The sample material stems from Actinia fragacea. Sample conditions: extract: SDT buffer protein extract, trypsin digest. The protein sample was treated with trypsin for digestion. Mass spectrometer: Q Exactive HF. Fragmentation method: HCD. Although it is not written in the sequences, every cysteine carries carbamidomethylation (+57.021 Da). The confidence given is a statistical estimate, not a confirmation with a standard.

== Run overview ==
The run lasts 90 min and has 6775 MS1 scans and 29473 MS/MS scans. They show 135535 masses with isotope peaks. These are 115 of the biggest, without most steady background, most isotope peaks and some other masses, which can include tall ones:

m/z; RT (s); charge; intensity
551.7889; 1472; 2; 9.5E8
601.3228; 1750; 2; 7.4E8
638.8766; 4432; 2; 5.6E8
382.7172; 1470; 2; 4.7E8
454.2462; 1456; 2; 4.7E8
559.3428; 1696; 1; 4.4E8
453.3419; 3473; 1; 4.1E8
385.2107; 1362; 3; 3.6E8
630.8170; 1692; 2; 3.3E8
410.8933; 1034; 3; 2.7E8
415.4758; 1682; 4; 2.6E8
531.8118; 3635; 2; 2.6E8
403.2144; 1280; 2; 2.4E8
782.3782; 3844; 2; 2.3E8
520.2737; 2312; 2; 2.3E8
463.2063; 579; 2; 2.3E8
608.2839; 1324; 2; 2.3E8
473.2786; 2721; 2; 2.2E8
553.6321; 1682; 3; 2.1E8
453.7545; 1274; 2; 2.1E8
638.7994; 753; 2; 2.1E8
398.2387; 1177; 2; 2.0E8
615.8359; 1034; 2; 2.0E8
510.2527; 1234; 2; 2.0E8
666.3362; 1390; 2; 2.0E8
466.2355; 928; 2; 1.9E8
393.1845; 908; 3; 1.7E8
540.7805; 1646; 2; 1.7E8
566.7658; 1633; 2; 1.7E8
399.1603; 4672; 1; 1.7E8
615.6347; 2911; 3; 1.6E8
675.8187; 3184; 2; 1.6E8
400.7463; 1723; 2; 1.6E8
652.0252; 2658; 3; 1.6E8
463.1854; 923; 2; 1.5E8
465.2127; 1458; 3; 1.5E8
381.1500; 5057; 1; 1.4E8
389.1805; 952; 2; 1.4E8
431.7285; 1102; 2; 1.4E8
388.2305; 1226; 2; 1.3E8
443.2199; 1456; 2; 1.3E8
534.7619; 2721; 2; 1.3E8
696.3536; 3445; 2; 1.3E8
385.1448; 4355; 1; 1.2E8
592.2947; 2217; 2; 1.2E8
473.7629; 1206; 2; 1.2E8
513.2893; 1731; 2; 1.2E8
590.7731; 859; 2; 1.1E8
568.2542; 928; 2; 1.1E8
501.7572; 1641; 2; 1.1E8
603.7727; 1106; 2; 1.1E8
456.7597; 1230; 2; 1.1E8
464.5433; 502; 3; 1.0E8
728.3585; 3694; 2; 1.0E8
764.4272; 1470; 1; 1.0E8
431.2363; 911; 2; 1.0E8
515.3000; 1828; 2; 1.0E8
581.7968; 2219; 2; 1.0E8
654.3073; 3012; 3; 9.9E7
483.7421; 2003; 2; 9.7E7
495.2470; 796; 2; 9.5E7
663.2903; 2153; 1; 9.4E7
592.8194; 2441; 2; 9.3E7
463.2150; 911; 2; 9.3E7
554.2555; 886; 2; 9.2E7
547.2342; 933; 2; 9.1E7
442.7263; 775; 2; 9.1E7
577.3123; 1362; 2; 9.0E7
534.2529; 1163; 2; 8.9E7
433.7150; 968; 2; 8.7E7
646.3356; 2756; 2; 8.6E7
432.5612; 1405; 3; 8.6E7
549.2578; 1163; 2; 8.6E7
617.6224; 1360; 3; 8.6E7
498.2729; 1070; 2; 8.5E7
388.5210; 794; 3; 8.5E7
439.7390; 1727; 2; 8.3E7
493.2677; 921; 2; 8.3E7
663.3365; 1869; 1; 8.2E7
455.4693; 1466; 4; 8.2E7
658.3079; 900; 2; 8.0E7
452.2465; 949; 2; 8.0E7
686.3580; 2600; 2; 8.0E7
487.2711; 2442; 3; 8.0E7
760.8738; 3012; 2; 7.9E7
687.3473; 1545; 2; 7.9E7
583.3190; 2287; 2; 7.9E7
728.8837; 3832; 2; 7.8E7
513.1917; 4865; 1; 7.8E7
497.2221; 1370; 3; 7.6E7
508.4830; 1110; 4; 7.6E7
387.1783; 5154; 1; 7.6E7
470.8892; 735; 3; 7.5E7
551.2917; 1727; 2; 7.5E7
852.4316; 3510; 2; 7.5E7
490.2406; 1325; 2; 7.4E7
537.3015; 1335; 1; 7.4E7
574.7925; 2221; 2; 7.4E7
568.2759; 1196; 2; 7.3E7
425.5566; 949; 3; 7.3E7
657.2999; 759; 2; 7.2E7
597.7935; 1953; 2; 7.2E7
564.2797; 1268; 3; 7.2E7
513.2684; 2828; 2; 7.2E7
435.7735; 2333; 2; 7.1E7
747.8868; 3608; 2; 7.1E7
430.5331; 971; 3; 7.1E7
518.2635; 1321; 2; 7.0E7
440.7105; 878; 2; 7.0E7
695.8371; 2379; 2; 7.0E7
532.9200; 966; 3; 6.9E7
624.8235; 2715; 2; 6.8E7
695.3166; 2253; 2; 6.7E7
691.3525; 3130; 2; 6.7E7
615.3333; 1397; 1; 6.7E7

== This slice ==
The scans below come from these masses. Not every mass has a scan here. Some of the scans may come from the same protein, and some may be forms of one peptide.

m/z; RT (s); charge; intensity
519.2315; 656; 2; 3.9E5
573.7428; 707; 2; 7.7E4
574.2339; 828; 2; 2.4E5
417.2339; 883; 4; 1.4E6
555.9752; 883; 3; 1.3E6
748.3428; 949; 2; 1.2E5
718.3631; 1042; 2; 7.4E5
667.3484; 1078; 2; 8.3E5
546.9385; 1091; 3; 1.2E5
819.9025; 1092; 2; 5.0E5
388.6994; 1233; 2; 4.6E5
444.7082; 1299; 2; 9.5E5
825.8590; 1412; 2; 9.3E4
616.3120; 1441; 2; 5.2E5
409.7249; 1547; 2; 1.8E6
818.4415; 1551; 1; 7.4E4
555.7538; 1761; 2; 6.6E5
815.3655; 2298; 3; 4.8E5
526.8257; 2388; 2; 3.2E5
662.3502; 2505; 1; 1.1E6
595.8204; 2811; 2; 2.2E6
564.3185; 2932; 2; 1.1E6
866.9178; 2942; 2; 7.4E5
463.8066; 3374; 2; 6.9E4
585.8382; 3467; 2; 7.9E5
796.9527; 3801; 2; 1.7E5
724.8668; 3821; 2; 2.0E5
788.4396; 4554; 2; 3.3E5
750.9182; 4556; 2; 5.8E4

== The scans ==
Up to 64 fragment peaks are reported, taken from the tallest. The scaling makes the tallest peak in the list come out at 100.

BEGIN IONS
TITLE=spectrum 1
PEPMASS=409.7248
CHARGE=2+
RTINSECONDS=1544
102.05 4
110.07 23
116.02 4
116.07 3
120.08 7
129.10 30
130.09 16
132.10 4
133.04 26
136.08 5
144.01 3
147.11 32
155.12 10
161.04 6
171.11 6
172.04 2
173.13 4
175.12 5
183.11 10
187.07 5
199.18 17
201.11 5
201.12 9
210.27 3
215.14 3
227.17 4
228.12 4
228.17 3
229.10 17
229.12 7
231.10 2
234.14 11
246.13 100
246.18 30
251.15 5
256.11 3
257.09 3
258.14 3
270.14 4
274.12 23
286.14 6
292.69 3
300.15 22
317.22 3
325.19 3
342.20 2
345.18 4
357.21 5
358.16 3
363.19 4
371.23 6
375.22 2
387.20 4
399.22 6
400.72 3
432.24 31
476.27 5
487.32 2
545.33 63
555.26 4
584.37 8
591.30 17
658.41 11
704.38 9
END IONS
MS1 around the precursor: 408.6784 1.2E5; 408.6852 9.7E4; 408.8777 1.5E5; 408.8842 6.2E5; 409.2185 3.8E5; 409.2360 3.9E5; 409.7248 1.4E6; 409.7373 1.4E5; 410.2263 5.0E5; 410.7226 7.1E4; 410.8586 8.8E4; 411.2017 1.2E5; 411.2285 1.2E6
Candidates, best first:
1. CIIDAVK | 0.99
Source protein: Helicase with zinc finger domain 2-like (LOC116299904, A0A6P8IDQ1, Actinia tenebrosa)
Peak labels: 246.13: a2; 545.33: y5; 147.11: y1; 432.24: y4; 246.18: y2; 129.10: y1-H2O; 133.04: a1; 274.12: b2; 300.15: int(IDA); 199.18: int(II-CO); 130.09: y1-NH3; 658.41: y6; 201.12: int(ID-CO); 229.12: int(ID); 171.11: int(AV); 399.22: int(IDAV); 286.14: int(DAV); 187.07: int(DA); 227.17: int(II); 555.26: b5-H2O; 387.20: b3; 400.72: precursor-H2O++; 228.17: y2-H2O; 256.11: b2-H2O; 317.22: y3; 342.20: int(IID)

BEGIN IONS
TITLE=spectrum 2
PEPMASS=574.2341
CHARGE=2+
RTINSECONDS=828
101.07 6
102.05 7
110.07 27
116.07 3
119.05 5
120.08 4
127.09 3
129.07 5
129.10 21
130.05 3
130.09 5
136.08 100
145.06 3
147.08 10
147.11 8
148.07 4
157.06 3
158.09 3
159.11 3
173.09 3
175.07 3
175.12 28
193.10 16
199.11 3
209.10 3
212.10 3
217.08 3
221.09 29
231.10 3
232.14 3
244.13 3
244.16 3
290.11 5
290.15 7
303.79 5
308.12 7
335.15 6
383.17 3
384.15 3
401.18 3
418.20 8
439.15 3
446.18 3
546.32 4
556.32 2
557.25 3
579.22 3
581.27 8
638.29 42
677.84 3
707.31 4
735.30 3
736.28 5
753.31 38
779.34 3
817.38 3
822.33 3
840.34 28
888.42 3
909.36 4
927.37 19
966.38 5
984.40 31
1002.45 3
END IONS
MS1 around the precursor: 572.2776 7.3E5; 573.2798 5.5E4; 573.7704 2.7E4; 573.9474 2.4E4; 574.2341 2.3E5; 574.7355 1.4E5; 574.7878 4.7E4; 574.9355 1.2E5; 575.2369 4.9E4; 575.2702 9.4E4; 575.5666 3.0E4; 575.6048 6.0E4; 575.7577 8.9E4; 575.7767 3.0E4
Candidates, best first:
1. YGSSN(deam)GYQDR | 0.99
Source protein: Eukaryotic translation initiation factor 4B-like isoform X1 (LOC116299322, A0A6P8I5I8, Actinia tenebrosa)
Peak labels: 136.08: Y immonium; 638.29: y5; 753.31: y6; 984.40: y9; 221.09: b2; 175.12: y1; 840.34: y7; 927.37: y8; 193.10: a2; 147.08: int(SS-CO); 581.27: y4; 418.20: y3; 308.12: b3; 290.15: y2; 101.07: Q immonium; 966.38: y9-H2O; 736.28: y6-NH3; 290.11: b3-H2O; 909.36: y8-H2O; 145.06: int(GS); 735.30: y6-H2O; 401.18: y3-NH3; 157.06: int(SS-H2O); 175.07: int(SS); 158.09: y1-NH3; 822.33: y7-H2O

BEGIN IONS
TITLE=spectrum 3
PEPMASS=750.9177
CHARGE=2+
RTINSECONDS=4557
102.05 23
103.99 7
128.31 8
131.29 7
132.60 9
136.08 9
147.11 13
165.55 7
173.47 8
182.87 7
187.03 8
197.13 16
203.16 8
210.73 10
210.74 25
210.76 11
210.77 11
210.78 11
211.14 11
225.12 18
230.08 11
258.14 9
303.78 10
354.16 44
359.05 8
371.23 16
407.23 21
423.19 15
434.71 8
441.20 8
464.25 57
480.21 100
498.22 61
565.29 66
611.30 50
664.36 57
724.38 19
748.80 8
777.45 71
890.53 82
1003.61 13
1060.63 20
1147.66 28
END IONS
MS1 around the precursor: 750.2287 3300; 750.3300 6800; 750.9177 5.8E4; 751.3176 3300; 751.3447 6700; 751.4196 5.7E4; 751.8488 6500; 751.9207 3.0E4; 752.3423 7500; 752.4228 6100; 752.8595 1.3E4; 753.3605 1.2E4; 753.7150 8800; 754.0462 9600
Candidates, best first:
1. (pyro)-QLESGLLLVTGPYK | 0.99
Source protein: Large ribosomal subunit protein eL6 (LOC116291922, A0A6P8HF32, Actinia tenebrosa)
Peak labels: 480.21: b5-H2O; 890.53: y8; 777.45: y7; 565.29: y5; 498.22: b5; 664.36: y6; 464.25: y4; 611.30: b6; 354.16: b3; 1147.66: y11; 102.05: E immonium; 407.23: y3; 1060.63: y10; 724.38: b7; 225.12: b2; 197.13: a2; 371.23: int(SGLL); 423.19: b4-H2O; 147.11: y1; 1003.61: y9; 136.08: Y immonium; 258.14: int(SGL); 441.20: b4

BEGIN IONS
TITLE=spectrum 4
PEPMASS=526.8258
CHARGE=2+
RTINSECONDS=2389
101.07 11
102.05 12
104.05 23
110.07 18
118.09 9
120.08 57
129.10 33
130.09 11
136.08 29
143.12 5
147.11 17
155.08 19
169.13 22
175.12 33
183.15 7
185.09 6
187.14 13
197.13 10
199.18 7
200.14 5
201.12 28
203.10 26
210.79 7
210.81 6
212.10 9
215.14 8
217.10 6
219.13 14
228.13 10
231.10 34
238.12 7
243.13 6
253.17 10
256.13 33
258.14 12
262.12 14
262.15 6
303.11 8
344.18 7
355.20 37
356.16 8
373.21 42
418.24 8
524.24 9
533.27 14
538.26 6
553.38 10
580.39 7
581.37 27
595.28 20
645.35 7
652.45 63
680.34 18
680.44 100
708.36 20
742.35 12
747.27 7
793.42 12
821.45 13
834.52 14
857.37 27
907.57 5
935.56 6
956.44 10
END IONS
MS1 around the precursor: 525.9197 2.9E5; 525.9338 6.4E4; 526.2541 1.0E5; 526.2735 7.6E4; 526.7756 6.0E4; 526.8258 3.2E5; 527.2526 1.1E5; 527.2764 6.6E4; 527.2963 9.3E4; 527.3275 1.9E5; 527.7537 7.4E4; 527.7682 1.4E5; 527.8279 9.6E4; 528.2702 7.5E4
Candidates, best first:
1. LRPTIVPGTV | 0.70
Source protein: Large ribosomal subunit protein eL6 (LOC116291922, A0A6P8HF32, Actinia tenebrosa), if the peptide is right
Peak labels: 680.44: b6; 652.45: a6; 373.21: y4; 355.20: y4-H2O; 256.13: int(PGT); 201.12: y2-H2O; 581.37: b5; 219.13: y2; 834.52: b8; 258.14: y3-H2O; 553.38: a5; 253.17: b2-NH3; 118.09: y1; 238.12: int(PGT-H2O); 935.56: b9; 907.57: a9

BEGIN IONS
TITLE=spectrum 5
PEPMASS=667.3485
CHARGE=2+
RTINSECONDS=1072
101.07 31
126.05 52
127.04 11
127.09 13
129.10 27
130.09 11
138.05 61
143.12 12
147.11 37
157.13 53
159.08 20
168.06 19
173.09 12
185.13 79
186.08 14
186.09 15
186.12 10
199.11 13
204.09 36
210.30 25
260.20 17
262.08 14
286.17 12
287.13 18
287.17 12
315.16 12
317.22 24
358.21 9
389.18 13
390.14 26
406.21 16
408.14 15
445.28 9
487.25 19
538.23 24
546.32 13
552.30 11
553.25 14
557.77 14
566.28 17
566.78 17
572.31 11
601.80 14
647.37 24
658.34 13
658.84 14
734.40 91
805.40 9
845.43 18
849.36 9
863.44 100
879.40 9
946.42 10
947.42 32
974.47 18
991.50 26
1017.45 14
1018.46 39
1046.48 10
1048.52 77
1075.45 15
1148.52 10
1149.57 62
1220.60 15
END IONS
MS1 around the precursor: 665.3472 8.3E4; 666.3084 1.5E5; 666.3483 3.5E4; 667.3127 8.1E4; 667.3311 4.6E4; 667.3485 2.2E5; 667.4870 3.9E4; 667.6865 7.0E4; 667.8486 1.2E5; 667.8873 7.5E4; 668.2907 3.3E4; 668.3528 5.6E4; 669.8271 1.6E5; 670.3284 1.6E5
Candidates, best first:
1. LATGQESTTQGLK | 0.99
Source protein: Uncharacterized protein LOC116290232 (LOC116290232, A0A6P8H9G2, Actinia tenebrosa)
Peak labels: 863.44: y8; 734.40: y7; 185.13: b2; 1048.52: y10; 1149.57: y11; 157.13: a2; 147.11: y1; 101.07: Q immonium; 129.10: y1-H2O; 991.50: y9; 647.37: y6; 317.22: y3; 159.08: int(TG); 487.25: y9-H2O++; 287.13: int(TGQ); 974.47: y9-NH3; 845.43: y8-H2O; 566.78: y11-NH3++; 566.28: y11-H2O++; 260.20: y2; 186.09: int(GQ); 1220.60: y12; 601.80: y12-H2O++; 658.84: precursor-NH3++; 546.32: y5; 658.34: precursor-H2O++; 286.17: b3; 173.09: int(AT); 130.09: y1-NH3; 445.28: y4

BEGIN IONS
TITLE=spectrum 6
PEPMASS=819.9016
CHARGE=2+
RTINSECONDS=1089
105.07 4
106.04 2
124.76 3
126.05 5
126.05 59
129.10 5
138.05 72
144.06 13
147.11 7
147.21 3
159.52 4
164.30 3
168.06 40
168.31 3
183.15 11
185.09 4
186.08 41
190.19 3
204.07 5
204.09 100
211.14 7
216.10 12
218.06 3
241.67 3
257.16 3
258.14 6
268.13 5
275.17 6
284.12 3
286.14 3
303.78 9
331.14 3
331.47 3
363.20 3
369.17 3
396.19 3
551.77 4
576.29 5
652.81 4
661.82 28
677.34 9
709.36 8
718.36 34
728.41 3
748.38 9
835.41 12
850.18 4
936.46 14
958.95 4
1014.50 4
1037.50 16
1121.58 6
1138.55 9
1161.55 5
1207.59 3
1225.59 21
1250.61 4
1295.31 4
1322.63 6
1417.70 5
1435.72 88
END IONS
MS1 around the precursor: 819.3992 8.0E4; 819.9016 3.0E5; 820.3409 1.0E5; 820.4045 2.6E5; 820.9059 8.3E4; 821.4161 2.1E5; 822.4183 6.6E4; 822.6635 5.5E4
Candidates, best first:
1. LPSTTTSATTAEQK and O-linked sugar of composition HexNAc1 (+203.079 Da), position not fixed by the fragments | 0.90
Source protein: Protein PRRC1-like (LOC116297465, A0A6P8HYT2, Actinia tenebrosa)
Peak labels: 204.09: HexNAc oxonium; 1435.72: Y0; 138.05: HexNAc fragment oxonium; 186.08: HexNAc-H2O oxonium; 168.06: HexNAc-2H2O oxonium; 718.36: Y0++; 661.82: y13++; 1225.59: y12; 1037.50: y10; 936.46: y9; 144.06: HexNAc fragment oxonium; 835.41: y8; 183.15: a2; 748.38: y7; 677.34: y6; 1138.55: y11; 211.14: b2; 147.11: y1; 275.17: y2; 258.14: y2-NH3; 1322.63: y13; 129.10: y1-H2O; 576.29: y5; 1161.55: b12; 268.13: int(PST-H2O); 1014.50: b11-H2O; 185.09: int(PS); 652.81: y13-H2O++; 286.14: int(PST); 257.16: y2-H2O; 1207.59: y12-H2O

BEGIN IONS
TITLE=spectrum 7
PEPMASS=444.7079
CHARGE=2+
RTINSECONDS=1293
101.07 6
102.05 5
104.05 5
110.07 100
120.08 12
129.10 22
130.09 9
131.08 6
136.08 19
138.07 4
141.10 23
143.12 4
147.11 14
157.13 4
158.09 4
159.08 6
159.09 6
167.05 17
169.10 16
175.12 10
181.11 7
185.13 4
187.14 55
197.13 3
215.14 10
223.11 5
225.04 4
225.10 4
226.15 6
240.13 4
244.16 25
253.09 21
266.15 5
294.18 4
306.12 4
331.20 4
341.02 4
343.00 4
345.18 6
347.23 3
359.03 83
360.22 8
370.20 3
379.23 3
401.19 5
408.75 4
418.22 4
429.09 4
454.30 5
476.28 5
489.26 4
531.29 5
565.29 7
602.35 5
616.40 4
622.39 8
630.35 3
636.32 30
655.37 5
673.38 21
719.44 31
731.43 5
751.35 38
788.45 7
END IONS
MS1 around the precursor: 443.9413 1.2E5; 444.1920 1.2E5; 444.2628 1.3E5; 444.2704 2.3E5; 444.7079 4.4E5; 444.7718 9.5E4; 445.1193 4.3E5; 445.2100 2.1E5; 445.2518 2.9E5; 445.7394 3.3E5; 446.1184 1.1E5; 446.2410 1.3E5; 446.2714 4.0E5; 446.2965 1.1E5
Candidates, best first:
1. HDAFWGR | 0.98
Source protein: Collagen alpha-1(XV) chain-like (LOC116299675, A0A6P8IAL6, Actinia tenebrosa)
Peak labels: 110.07: H immonium; 751.35: y6; 636.32: y5; 253.09: b2; 120.08: F immonium; 175.12: y1; 565.29: y4; 159.09: W immonium; 401.19: y3-NH3; 306.12: b3-H2O; 158.09: y1-NH3; 418.22: y3; 225.10: a2

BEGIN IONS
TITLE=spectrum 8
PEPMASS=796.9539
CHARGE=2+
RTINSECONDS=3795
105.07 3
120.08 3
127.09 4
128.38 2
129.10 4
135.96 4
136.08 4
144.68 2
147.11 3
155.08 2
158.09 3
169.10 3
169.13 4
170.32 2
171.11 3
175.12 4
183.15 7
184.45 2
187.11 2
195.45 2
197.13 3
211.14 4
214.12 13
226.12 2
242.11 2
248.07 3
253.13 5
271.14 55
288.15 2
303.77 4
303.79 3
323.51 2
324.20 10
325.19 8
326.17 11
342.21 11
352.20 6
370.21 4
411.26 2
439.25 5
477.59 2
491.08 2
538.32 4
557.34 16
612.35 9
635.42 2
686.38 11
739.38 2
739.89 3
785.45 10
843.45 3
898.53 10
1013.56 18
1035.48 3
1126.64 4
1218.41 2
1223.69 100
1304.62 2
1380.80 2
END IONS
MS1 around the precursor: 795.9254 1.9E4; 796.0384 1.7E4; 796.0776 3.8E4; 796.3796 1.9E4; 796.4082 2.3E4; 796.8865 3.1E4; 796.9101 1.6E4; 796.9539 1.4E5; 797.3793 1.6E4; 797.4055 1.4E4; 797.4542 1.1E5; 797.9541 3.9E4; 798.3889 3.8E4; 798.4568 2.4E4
Candidates, best first:
1. VNGVPLDLVEPATLR | 0.99
Source protein: Small ribosomal subunit protein uS9 (LOC116306822, A0A6P8J007, Actinia tenebrosa)
Peak labels: 1223.69: y11; 271.14: b3; 1013.56: y9; 557.34: y5; 214.12: b2; 342.21: a4; 326.17: int(PLD); 686.38: y6; 898.53: y8; 785.45: y7; 612.35: y11++; 183.15: int(PL-CO); 352.20: b4-H2O; 253.13: b3-H2O; 439.25: int(PLDL); 1126.64: y10; 370.21: b4; 169.13: int(VP-CO); 175.12: y1; 211.14: int(PL); 538.32: int(PLDLV); 158.09: y1-NH3; 197.13: int(VP); 169.10: int(PA)

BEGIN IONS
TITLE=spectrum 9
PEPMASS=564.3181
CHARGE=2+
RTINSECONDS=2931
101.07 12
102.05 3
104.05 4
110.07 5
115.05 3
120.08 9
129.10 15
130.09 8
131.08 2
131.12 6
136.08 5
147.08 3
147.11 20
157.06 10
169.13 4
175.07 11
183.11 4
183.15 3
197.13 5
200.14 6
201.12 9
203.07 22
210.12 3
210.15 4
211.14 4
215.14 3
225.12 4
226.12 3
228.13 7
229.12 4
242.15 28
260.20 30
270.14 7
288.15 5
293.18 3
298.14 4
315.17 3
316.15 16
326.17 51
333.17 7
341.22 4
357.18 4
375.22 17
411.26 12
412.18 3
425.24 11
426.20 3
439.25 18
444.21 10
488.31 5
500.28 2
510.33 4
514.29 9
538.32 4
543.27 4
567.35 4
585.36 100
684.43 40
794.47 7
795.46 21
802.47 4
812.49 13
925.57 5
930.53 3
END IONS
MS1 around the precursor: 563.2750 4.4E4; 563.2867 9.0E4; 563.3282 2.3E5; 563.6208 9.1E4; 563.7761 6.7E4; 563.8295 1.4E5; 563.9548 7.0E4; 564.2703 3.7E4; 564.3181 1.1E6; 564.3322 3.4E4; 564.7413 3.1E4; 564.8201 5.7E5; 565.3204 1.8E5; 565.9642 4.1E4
Candidates, best first:
1. SDIQVPLDIK | 0.99
Source protein: Actin-binding LIM protein 3-like (LOC116301977, A0A6P8IJP9, Actinia tenebrosa)
Peak labels: 585.36: y5; 326.17: int(PLD); 684.43: y6; 260.20: y2; 242.15: int(IQ); 203.07: b2; 795.46: y7-NH3; 147.11: y1; 439.25: int(PLDI); 375.22: y3; 316.15: b3; 129.10: y1-H2O; 812.49: y7; 101.07: Q immonium; 425.24: int(VPLD); 175.07: a2; 444.21: b4; 201.12: int(DI-CO); 130.09: y1-NH3; 794.47: y7-H2O; 228.13: int(QV); 200.14: int(QV-CO); 925.57: y8; 488.31: y4; 288.15: a3; 197.13: int(VP); 211.14: int(PL); 357.18: int(DIQ); 229.12: int(DI); 169.13: int(VP-CO); 298.14: b3-H2O; 341.22: int(IQV); 543.27: b5; 567.35: y5-H2O; 183.15: int(PL-CO); 426.20: b4-H2O; 293.18: y5++

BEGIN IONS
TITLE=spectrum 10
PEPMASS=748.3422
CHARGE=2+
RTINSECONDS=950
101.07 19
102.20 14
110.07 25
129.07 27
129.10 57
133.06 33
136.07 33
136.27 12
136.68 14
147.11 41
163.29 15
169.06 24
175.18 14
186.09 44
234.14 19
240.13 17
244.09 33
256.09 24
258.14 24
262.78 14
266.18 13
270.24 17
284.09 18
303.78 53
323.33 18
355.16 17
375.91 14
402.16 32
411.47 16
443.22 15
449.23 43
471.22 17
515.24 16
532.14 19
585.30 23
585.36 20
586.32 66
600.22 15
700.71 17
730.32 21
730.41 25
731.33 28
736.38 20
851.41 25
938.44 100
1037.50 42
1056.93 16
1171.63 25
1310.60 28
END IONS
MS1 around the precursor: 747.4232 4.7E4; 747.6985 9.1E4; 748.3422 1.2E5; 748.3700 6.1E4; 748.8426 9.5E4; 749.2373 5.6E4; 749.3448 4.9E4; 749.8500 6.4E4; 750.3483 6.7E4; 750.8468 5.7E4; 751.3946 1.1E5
Candidates, best first: unknown

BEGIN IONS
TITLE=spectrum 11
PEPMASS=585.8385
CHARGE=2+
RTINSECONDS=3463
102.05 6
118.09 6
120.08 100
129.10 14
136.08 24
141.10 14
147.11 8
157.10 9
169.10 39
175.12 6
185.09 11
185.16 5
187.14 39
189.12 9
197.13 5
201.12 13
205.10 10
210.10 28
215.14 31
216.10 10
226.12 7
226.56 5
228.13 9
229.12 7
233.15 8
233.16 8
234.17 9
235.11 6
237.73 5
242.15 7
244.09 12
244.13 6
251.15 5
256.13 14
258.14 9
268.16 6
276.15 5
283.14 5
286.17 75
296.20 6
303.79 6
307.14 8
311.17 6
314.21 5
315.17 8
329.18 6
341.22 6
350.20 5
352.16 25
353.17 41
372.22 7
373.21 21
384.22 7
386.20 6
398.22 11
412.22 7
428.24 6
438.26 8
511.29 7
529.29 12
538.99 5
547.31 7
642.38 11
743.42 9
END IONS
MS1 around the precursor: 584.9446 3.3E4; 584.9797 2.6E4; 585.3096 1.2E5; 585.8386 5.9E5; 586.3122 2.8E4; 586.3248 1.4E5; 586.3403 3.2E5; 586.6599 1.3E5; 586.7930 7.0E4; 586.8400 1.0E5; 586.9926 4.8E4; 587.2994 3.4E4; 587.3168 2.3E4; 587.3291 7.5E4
Candidates, best first:
1. TIVTNIGVSPAV | 0.99
Source protein: Uncharacterized protein LOC116290232 (LOC116290232, A0A6P8H9G2, Actinia tenebrosa)
Peak labels: 286.17: y3; 187.14: a2; 215.14: b2; 373.21: y4; 256.13: int(SPA); 529.29: b5; 642.38: b6; 189.12: y2; 315.17: int(VTN); 511.29: b5-H2O; 384.22: int(NIGV); 226.12: int(GVS-H2O); 296.20: b3-H2O; 118.09: y1; 311.17: int(TNI-H2O); 244.13: int(GVS); 329.18: int(TNI); 268.16: y3-H2O; 386.20: int(TNIG); 314.21: b3; 197.13: b2-H2O

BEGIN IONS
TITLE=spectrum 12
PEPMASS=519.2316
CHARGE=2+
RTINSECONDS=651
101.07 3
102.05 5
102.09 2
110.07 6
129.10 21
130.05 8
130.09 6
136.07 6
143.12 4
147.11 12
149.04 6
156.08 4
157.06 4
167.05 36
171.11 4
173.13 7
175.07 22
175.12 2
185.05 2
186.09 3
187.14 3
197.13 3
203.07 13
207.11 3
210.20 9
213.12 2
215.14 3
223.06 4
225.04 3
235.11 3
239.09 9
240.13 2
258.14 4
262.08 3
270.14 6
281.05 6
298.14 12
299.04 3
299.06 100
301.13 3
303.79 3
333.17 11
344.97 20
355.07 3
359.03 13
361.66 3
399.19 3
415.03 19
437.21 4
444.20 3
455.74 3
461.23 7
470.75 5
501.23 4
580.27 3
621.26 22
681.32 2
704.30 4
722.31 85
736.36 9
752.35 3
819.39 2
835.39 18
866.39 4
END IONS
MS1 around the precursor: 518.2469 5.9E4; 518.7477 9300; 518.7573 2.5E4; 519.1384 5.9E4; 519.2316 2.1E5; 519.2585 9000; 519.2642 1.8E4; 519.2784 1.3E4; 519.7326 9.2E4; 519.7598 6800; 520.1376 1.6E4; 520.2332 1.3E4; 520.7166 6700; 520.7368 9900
Candidates, best first:
1. DSITCQGEK | 0.99
Source protein: Collagen alpha-1(XV) chain-like (LOC116299675, A0A6P8IAL6, Actinia tenebrosa)
Peak labels: 722.31: y6; 175.07: a2; 621.26: y5; 129.10: y1-H2O; 835.39: y7; 203.07: b2; 147.11: y1; 298.14: b3-H2O; 333.17: y3; 461.23: y4; 130.09: y1-NH3; 102.05: E immonium; 258.14: y2-H2O; 704.30: y6-H2O; 444.20: y4-NH3; 101.07: Q immonium; 361.66: y6++; 399.19: b4-H2O; 185.05: b2-H2O

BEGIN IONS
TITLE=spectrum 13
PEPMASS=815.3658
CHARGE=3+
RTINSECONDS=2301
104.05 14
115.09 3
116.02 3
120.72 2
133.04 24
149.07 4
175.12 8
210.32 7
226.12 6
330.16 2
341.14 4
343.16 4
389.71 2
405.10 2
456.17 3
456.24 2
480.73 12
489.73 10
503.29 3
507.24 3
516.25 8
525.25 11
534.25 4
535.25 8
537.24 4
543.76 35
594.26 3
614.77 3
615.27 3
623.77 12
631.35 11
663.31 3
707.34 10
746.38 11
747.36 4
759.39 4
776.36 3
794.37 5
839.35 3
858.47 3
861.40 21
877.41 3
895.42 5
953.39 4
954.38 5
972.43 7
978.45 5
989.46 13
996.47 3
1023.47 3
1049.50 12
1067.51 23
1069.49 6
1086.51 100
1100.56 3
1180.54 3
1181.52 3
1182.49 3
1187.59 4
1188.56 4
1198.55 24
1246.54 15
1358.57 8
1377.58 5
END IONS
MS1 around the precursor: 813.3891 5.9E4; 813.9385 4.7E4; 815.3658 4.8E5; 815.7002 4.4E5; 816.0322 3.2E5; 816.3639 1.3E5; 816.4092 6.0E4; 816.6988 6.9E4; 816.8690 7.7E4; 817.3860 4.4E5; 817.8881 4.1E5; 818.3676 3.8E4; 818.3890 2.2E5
Candidates, best first:
1. N(deam)GVQHGLSTTAMCPQDDQNTIR | 0.95
Source protein: Collagen alpha-1(XV) chain-like (LOC116299675, A0A6P8IAL6, Actinia tenebrosa)
Peak labels: 1086.51: y9; 543.76: y9++; 133.04: C(cam) immonium; 1198.55: b12; 1067.51: b11; 861.40: y7; 1246.54: y10; 104.05: M immonium; 989.46: y8; 623.77: y10++; 1049.50: b11-H2O; 631.35: y5; 525.25: b11-H2O++; 746.38: y6; 707.34: b7; 489.73: b10-H2O++; 1358.57: b13; 175.12: y1; 535.25: y9-NH3++; 972.43: y8-NH3; 226.12: int(PQ); 1069.49: y9-NH3; 1377.58: y11; 978.45: b10-H2O; 794.37: b8; 895.42: b9; 341.14: int(PQD); 534.25: b11++; 537.24: b5; 615.27: y10-NH3++; 503.29: y4; 996.47: b10; 594.26: b6; 877.41: b9-H2O; 614.77: y10-H2O++; 776.36: b8-H2O; 456.17: int(PQDD); 1180.54: b12-H2O; 1181.52: b12-NH3

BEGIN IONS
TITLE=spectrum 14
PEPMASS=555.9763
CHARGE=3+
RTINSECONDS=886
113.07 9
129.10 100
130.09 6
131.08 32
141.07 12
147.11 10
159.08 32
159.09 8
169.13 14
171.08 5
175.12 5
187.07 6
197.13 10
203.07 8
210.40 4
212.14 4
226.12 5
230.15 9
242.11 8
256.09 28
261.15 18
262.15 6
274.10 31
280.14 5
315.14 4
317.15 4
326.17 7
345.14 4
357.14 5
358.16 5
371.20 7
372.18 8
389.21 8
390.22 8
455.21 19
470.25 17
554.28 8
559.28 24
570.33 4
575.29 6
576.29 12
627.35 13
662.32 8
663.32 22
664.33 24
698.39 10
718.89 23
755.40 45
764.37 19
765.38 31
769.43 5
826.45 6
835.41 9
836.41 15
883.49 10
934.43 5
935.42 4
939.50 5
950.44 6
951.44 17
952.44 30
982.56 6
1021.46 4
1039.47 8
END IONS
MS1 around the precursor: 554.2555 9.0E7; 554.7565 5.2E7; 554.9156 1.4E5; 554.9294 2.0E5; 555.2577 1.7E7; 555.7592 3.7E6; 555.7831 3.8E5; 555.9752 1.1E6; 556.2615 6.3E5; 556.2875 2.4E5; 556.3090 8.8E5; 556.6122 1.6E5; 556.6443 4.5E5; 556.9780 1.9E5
Candidates, best first:
1. TKPVEEVKPVPAESR | 0.99
Source protein: Eukaryotic translation initiation factor 4B-like isoform X1 (LOC116299322, A0A6P8I5I8, Actinia tenebrosa)
Peak labels: 755.40: y7; 559.28: y5; 718.89: y13++; 883.49: y8; 230.15: b2; 982.56: y9; 262.15: y2; 175.12: y1; 280.14: y5++; 212.14: b2-H2O

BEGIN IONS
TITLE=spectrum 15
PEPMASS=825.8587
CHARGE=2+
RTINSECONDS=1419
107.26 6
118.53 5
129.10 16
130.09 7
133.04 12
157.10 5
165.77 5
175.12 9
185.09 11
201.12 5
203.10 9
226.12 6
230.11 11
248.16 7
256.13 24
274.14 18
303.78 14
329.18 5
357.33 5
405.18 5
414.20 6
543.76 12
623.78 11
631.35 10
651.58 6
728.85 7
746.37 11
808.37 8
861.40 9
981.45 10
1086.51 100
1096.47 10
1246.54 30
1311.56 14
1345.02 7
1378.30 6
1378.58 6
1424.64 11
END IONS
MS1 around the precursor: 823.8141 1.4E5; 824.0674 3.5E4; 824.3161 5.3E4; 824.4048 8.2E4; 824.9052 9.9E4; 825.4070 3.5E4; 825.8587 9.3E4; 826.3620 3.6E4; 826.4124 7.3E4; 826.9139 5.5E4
Relative to scan 13, this peptide measures about 793.37 Da lighter. Shared peaks include that scan's y1, y5, y6, y7, y9, y9++, y10 and y10++. Shifted by that mass: that scan's b11 to 274.14 (b3 here), b12 to 405.18 (b4 here).
Candidates, best first:
1. TTAMCPQDDQNTIR | 0.99
Source protein: Collagen alpha-1(XV) chain-like (LOC116299675, A0A6P8IAL6, Actinia tenebrosa)
Peak labels: 1086.51: y9; 1246.54: y10; 256.13: b3-H2O; 274.14: b3; 133.04: C(cam) immonium; 543.76: y9++; 623.78: y10++; 746.37: y6; 185.09: b2-H2O; 631.35: y5; 203.10: b2; 175.12: y1; 861.40: y7; 226.12: int(PQ); 405.18: b4; 329.18: int(NTI)

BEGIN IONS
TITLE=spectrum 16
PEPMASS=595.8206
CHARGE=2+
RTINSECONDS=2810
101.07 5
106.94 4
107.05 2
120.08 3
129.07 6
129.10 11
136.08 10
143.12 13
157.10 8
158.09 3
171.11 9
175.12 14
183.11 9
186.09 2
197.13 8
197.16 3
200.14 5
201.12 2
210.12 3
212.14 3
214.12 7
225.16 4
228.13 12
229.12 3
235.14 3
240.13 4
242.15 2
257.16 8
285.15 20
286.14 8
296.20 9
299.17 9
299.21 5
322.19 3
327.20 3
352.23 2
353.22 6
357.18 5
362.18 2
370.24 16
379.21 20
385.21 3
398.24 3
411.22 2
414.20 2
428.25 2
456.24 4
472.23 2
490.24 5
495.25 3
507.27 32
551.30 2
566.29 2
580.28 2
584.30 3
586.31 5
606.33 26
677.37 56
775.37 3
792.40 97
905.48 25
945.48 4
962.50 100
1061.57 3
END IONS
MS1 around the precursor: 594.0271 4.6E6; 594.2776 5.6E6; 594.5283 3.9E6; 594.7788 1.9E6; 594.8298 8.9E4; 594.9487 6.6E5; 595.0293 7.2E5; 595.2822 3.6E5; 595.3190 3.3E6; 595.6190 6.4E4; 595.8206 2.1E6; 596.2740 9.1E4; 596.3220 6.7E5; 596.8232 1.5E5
Candidates, best first:
1. LNGLDARSSTR as its M+1 isotope | 0.75
Peak labels: 962.50: y9; 792.40: y7; 677.37: y6; 606.33: y5; 905.48: y8; 285.15: b3; 370.24: a4; 175.12: y1; 143.12: int(GL-CO); 228.13: b2; 171.11: int(GL); 286.14: int(GLD); 257.16: a3; 200.14: a2; 357.18: int(GLDA); 586.31: precursor-H2O++; 945.48: y9-NH3; 775.37: y7-NH3; 398.24: b4; 158.09: y1-NH3; 210.12: b2-H2O; 495.25: b5-H2O; 584.30: b6; 229.12: int(LD); 566.29: b6-H2O; 201.12: int(LD-CO)

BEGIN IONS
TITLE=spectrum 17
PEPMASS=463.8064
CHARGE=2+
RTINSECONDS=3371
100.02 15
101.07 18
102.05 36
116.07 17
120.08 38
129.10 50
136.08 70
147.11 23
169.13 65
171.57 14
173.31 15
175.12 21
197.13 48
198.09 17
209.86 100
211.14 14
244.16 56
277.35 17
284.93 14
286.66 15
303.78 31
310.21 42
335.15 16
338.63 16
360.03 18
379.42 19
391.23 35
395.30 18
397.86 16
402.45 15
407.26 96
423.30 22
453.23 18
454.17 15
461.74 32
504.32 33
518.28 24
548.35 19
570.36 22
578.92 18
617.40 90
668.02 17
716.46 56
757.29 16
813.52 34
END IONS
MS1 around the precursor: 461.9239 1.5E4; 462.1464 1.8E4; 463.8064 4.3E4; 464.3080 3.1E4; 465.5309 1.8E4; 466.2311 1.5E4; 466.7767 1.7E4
Candidates, best first:
1. IPVIIFPK | 0.99
Source protein: Uncharacterized protein LOC116306811 (LOC116306811, A0A6P8J433, Actinia tenebrosa)
Peak labels: 407.26: y7++; 617.40: y5; 716.46: y6; 244.16: y2; 129.10: y1-H2O; 310.21: b3; 120.08: F immonium; 391.23: y3; 813.52: y7; 504.32: y4; 147.11: y1; 570.36: int(PVIIF); 423.30: b4; 395.30: a4; 211.14: b2

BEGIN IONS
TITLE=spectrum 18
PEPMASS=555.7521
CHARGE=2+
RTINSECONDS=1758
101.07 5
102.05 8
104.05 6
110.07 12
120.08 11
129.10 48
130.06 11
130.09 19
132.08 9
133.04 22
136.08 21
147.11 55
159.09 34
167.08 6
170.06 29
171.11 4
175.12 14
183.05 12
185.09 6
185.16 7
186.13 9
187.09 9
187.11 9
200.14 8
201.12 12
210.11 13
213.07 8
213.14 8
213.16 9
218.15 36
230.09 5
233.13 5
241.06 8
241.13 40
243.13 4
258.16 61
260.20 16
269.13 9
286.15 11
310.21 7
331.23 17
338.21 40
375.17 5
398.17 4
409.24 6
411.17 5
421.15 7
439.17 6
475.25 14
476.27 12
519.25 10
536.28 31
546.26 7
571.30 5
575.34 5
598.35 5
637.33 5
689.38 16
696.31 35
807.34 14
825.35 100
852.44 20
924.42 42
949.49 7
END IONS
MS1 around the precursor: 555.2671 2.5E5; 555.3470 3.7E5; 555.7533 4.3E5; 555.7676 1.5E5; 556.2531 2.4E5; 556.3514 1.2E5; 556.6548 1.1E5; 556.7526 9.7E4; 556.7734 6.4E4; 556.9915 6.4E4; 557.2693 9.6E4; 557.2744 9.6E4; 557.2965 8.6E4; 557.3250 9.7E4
Candidates, best first:
1. WVECPTYR | 0.99
Source protein: Collagen alpha-1(XV) chain-like (LOC116299675, A0A6P8IAL6, Actinia tenebrosa)
Peak labels: 825.35: y6; 258.16: a2; 924.42: y7; 696.31: y5; 159.09: W immonium; 536.28: y4; 133.04: C(cam) immonium; 136.08: Y immonium; 175.12: y1; 807.34: y6-H2O; 286.15: b2; 519.25: y4-NH3; 102.05: E immonium

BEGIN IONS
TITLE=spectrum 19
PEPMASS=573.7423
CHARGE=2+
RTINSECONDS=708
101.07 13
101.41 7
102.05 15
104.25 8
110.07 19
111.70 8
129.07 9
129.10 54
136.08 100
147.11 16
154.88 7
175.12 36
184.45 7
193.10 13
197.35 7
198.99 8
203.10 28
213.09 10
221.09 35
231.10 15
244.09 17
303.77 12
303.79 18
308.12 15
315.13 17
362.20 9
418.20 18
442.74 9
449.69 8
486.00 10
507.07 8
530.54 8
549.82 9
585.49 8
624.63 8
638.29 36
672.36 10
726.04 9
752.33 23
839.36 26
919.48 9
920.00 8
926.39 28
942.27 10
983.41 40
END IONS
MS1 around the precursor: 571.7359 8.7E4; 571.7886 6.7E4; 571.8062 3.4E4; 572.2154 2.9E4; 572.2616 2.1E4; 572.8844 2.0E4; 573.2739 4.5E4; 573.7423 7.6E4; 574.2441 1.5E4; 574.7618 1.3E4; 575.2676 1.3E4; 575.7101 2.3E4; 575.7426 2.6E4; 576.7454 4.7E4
Against scan 2, this peptide measures about 0.98 Da lighter. Shared peaks include that scan's b2, b3, y1, y3 and y5. Moved by the same mass: scan 2's y6 to 752.33, y7 to 839.36, y8 to 926.39, y9 to 983.41.
Candidates, best first:
1. YGSSNGYQDR | 0.99
Source protein: Eukaryotic translation initiation factor 4B-like isoform X1 (LOC116299322, A0A6P8I5I8, Actinia tenebrosa)
Peak labels: 136.08: Y immonium; 983.41: y9; 175.12: y1; 638.29: y5; 221.09: b2; 926.39: y8; 839.36: y7; 752.33: y6; 418.20: y3; 244.09: int(QD); 308.12: b3; 193.10: a2; 101.07: Q immonium

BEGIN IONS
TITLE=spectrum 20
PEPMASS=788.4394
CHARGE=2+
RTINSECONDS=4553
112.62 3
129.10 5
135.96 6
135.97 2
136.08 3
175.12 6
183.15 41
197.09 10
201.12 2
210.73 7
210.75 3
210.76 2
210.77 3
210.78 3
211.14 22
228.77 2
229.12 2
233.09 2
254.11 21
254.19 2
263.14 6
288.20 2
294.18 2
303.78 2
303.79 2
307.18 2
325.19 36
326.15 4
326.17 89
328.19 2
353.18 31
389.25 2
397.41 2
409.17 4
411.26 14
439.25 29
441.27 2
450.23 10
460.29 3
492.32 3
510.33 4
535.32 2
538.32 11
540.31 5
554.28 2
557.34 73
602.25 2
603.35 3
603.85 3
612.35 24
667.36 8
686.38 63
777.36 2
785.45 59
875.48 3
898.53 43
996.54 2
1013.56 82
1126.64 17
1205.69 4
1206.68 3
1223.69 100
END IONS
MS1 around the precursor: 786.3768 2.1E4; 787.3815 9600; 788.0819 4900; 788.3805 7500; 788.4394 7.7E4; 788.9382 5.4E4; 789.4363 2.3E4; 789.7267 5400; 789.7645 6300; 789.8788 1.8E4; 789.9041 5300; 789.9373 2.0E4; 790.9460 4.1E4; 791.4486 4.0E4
Compared with scan 8, this peptide measures about 17.03 Da lighter. The peaks in common include scan 8's y5, y6, y7, y8, y9, y10, y11 and y11++. Moved by the same mass: that scan's b2 to 197.09, b3 to 254.11, b4 to 353.18.
Candidates, best first:
1. VN(-nh3)GVPLDLVEPATLR | 0.75
Source protein: Small ribosomal subunit protein uS9 (LOC116306822, A0A6P8J007, Actinia tenebrosa), if the peptide is right
Peak labels: 1223.69: y11; 326.17: int(PLD); 1013.56: y9; 557.34: y5; 686.38: y6; 785.45: y7; 898.53: y8; 183.15: int(PL-CO); 325.19: a4; 353.18: b4; 439.25: int(PLDL); 612.35: y11++; 211.14: int(PL); 254.11: b3; 1126.64: y10; 538.32: int(PLDLV); 197.09: b2; 450.23: b5; 667.36: int(PLDLVE); 175.12: y1; 540.31: y5-NH3; 1205.69: y11-H2O; 603.85: y11-H2O++ isotope; 1206.68: y11-NH3; 603.35: y11-H2O++; 460.29: y4; 229.12: int(LD); 996.54: y9-NH3; 288.20: y2; 441.27: int(LDLV); 201.12: int(LD-CO); 328.19: int(DLV); 389.25: y3

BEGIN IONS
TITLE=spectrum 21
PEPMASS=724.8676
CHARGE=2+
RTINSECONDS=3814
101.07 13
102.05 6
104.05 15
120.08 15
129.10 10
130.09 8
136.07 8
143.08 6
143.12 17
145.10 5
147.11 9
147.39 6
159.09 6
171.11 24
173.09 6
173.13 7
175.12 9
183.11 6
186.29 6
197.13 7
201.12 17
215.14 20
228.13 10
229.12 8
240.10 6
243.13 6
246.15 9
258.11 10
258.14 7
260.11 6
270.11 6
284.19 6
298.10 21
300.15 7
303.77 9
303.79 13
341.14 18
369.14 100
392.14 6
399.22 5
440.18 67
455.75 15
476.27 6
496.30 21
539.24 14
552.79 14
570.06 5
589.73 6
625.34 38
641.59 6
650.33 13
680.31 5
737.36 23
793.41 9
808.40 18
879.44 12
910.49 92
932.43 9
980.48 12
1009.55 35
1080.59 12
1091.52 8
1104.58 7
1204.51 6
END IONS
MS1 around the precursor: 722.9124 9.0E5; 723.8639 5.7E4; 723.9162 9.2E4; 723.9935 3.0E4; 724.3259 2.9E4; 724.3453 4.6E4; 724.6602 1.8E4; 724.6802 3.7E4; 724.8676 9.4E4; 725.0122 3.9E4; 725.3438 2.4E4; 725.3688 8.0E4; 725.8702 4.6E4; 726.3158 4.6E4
Candidates, best first:
1. (pyro)-QDAAAVWVEHIAR | 0.99
Source protein: Uncharacterized protein LOC116293127 (LOC116293127, A0A6P8HN24, Actinia tenebrosa)
Peak labels: 369.14: b4; 910.49: y7; 440.18: b5; 625.34: y5; 1009.55: y8; 171.11: int(AV); 298.10: b3; 496.30: y4; 341.14: a4; 143.12: int(AV-CO); 201.12: int(VE-CO); 455.75: y7++; 539.24: b6; 101.07: Q immonium; 1080.59: y9; 258.11: int(DAA); 175.12: y1; 246.15: y2; 229.12: int(VE); 102.05: E immonium; 159.09: W immonium; 270.11: a3; 143.08: int(AA)

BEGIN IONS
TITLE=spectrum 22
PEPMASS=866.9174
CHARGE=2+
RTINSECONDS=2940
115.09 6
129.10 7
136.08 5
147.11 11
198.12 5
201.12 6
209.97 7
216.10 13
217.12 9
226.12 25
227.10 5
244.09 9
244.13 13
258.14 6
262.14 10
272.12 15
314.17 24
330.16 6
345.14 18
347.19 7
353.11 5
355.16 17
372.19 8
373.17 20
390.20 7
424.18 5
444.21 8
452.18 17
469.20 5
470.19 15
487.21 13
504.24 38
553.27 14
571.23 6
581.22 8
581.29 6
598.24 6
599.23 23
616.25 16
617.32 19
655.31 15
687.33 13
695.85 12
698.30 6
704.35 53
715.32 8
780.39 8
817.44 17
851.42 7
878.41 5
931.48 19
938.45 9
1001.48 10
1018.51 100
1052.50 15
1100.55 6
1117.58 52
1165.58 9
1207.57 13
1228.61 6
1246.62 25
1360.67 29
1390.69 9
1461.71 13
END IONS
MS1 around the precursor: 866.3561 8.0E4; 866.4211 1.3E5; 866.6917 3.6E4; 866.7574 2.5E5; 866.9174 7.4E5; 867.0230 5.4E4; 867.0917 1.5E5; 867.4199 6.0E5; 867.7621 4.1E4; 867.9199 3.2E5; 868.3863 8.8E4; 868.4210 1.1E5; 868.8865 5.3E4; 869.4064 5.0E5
Candidates, best first:
1. PEM(ox)LEVHTQVYGTGR | 0.75
Source protein: Uncharacterized protein LOC116290232 (LOC116290232, A0A6P8H9G2, Actinia tenebrosa), if the peptide is right
Peak labels: 1018.51: y9; 1117.58: y10; 1246.62: y11; 616.25: b5; 553.27: y5; 216.10: int(GTG); 687.33: a6; 487.21: b4; 1001.48: y9-NH3; 780.39: y7; 715.32: b6; 1228.61: y11-H2O; 598.24: b5-H2O; 1100.55: y10-NH3; 136.08: Y immonium; 469.20: b4-H2O; 227.10: b2

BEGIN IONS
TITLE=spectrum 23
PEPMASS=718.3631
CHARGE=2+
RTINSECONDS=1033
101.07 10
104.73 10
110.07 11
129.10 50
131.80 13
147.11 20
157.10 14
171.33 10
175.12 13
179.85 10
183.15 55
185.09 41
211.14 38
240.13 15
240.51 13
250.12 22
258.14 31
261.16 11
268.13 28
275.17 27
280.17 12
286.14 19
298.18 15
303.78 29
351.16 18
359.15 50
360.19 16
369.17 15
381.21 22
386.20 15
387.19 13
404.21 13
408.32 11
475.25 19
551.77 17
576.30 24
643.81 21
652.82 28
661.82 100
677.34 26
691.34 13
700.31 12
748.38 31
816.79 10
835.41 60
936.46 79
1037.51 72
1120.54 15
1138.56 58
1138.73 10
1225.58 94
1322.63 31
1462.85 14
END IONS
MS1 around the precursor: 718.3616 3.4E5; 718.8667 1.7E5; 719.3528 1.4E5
Candidates, best first:
1. LPSTTTSATTAEQK | 0.99
Source protein: Protein PRRC1-like (LOC116297465, A0A6P8HYT2, Actinia tenebrosa)
Peak labels: 661.82: y13++; 1225.58: y12; 936.46: y9; 1037.51: y10; 835.41: y8; 1138.56: y11; 183.15: a2; 129.10: y1-H2O; 185.09: int(PS); 211.14: b2; 258.14: y2-NH3; 1322.63: y13; 748.38: y7; 268.13: int(PST-H2O); 652.82: y13-H2O++; 275.17: y2; 677.34: y6; 576.30: y5; 381.21: b4-H2O; 147.11: y1; 475.25: y4; 286.14: int(PST); 298.18: b3; 386.20: y3-H2O; 1120.54: y11-H2O; 157.10: int(PS-CO); 387.19: y3-NH3; 404.21: y3; 280.17: b3-H2O; 101.07: Q immonium

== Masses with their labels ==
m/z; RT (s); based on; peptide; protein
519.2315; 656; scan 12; DSITCQGEK; Collagen alpha-1(XV) chain-like (A0A6P8IAL6)
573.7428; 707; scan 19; YGSSNGYQDR; Eukaryotic translation initiation factor 4B-like isoform X1 (A0A6P8I5I8)
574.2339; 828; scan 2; YGSSN(deam)GYQDR; Eukaryotic translation initiation factor 4B-like isoform X1 (A0A6P8I5I8)
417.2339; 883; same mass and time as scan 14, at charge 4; TKPVEEVKPVPAESR; Eukaryotic translation initiation factor 4B-like isoform X1 (A0A6P8I5I8)
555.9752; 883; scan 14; TKPVEEVKPVPAESR; Eukaryotic translation initiation factor 4B-like isoform X1 (A0A6P8I5I8)
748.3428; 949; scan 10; unknown; -
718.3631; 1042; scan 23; LPSTTTSATTAEQK; Protein PRRC1-like (A0A6P8HYT2)
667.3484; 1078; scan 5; LATGQESTTQGLK; Uncharacterized protein LOC116290232 (A0A6P8H9G2)
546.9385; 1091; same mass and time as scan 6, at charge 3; LPSTTTSATTAEQK + O-linked sugar of composition HexNAc1 (+203.079 Da) (site open); Protein PRRC1-like (A0A6P8HYT2)
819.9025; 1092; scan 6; LPSTTTSATTAEQK + O-linked sugar of composition HexNAc1 (+203.079 Da) (site open); Protein PRRC1-like (A0A6P8HYT2)
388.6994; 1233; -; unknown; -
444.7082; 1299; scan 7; HDAFWGR; Collagen alpha-1(XV) chain-like (A0A6P8IAL6)
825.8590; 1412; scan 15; TTAMCPQDDQNTIR; Collagen alpha-1(XV) chain-like (A0A6P8IAL6)
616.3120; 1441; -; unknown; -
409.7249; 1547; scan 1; CIIDAVK; Helicase with zinc finger domain 2-like (A0A6P8IDQ1)
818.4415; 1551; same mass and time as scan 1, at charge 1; CIIDAVK; Helicase with zinc finger domain 2-like (A0A6P8IDQ1)
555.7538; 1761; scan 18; WVECPTYR; Collagen alpha-1(XV) chain-like (A0A6P8IAL6)
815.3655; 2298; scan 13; N(deam)GVQHGLSTTAMCPQDDQNTIR; Collagen alpha-1(XV) chain-like (A0A6P8IAL6)
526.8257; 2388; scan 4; LRPTIVPGTV (uncertain); Large ribosomal subunit protein eL6 (A0A6P8HF32), if the peptide is right
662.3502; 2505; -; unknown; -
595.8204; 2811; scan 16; LNGLDARSSTR as its M+1 isotope (uncertain); -
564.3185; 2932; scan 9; SDIQVPLDIK; Actin-binding LIM protein 3-like (A0A6P8IJP9)
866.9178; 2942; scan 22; PEM(ox)LEVHTQVYGTGR (uncertain); Uncharacterized protein LOC116290232 (A0A6P8H9G2), if the peptide is right
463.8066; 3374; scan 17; IPVIIFPK; Uncharacterized protein LOC116306811 (A0A6P8J433)
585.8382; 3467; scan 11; TIVTNIGVSPAV; Uncharacterized protein LOC116290232 (A0A6P8H9G2)
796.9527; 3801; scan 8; VNGVPLDLVEPATLR; Small ribosomal subunit protein uS9 (A0A6P8J007)
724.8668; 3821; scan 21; (pyro)-QDAAAVWVEHIAR; Uncharacterized protein LOC116293127 (A0A6P8HN24)
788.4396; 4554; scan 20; VN(-nh3)GVPLDLVEPATLR (uncertain); Small ribosomal subunit protein uS9 (A0A6P8J007), if the peptide is right
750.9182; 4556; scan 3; (pyro)-QLESGLLLVTGPYK; Large ribosomal subunit protein eL6 (A0A6P8HF32)

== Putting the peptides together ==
- Scans 2, 14 and 19: 2 peptides of Eukaryotic translation initiation factor 4B-like isoform X1 (LOC116299322, A0A6P8I5I8, Actinia tenebrosa). These scans cover residues 213-222 and 508-522 of its 777 residues.
- Scans 5 and 11: 2 peptides of Uncharacterized protein LOC116290232 (LOC116290232, A0A6P8H9G2, Actinia tenebrosa). These scans cover residues 31-42 and 124-136 of its 236 residues. Scan 22 may belong here too.
- Scans 7, 12, 13, 15 and 18: 5 peptides of Collagen alpha-1(XV) chain-like (LOC116299675, A0A6P8IAL6, Actinia tenebrosa). These scans cover residues 123-131, 133-140, 145-151 and 160-181 of its 231 residues.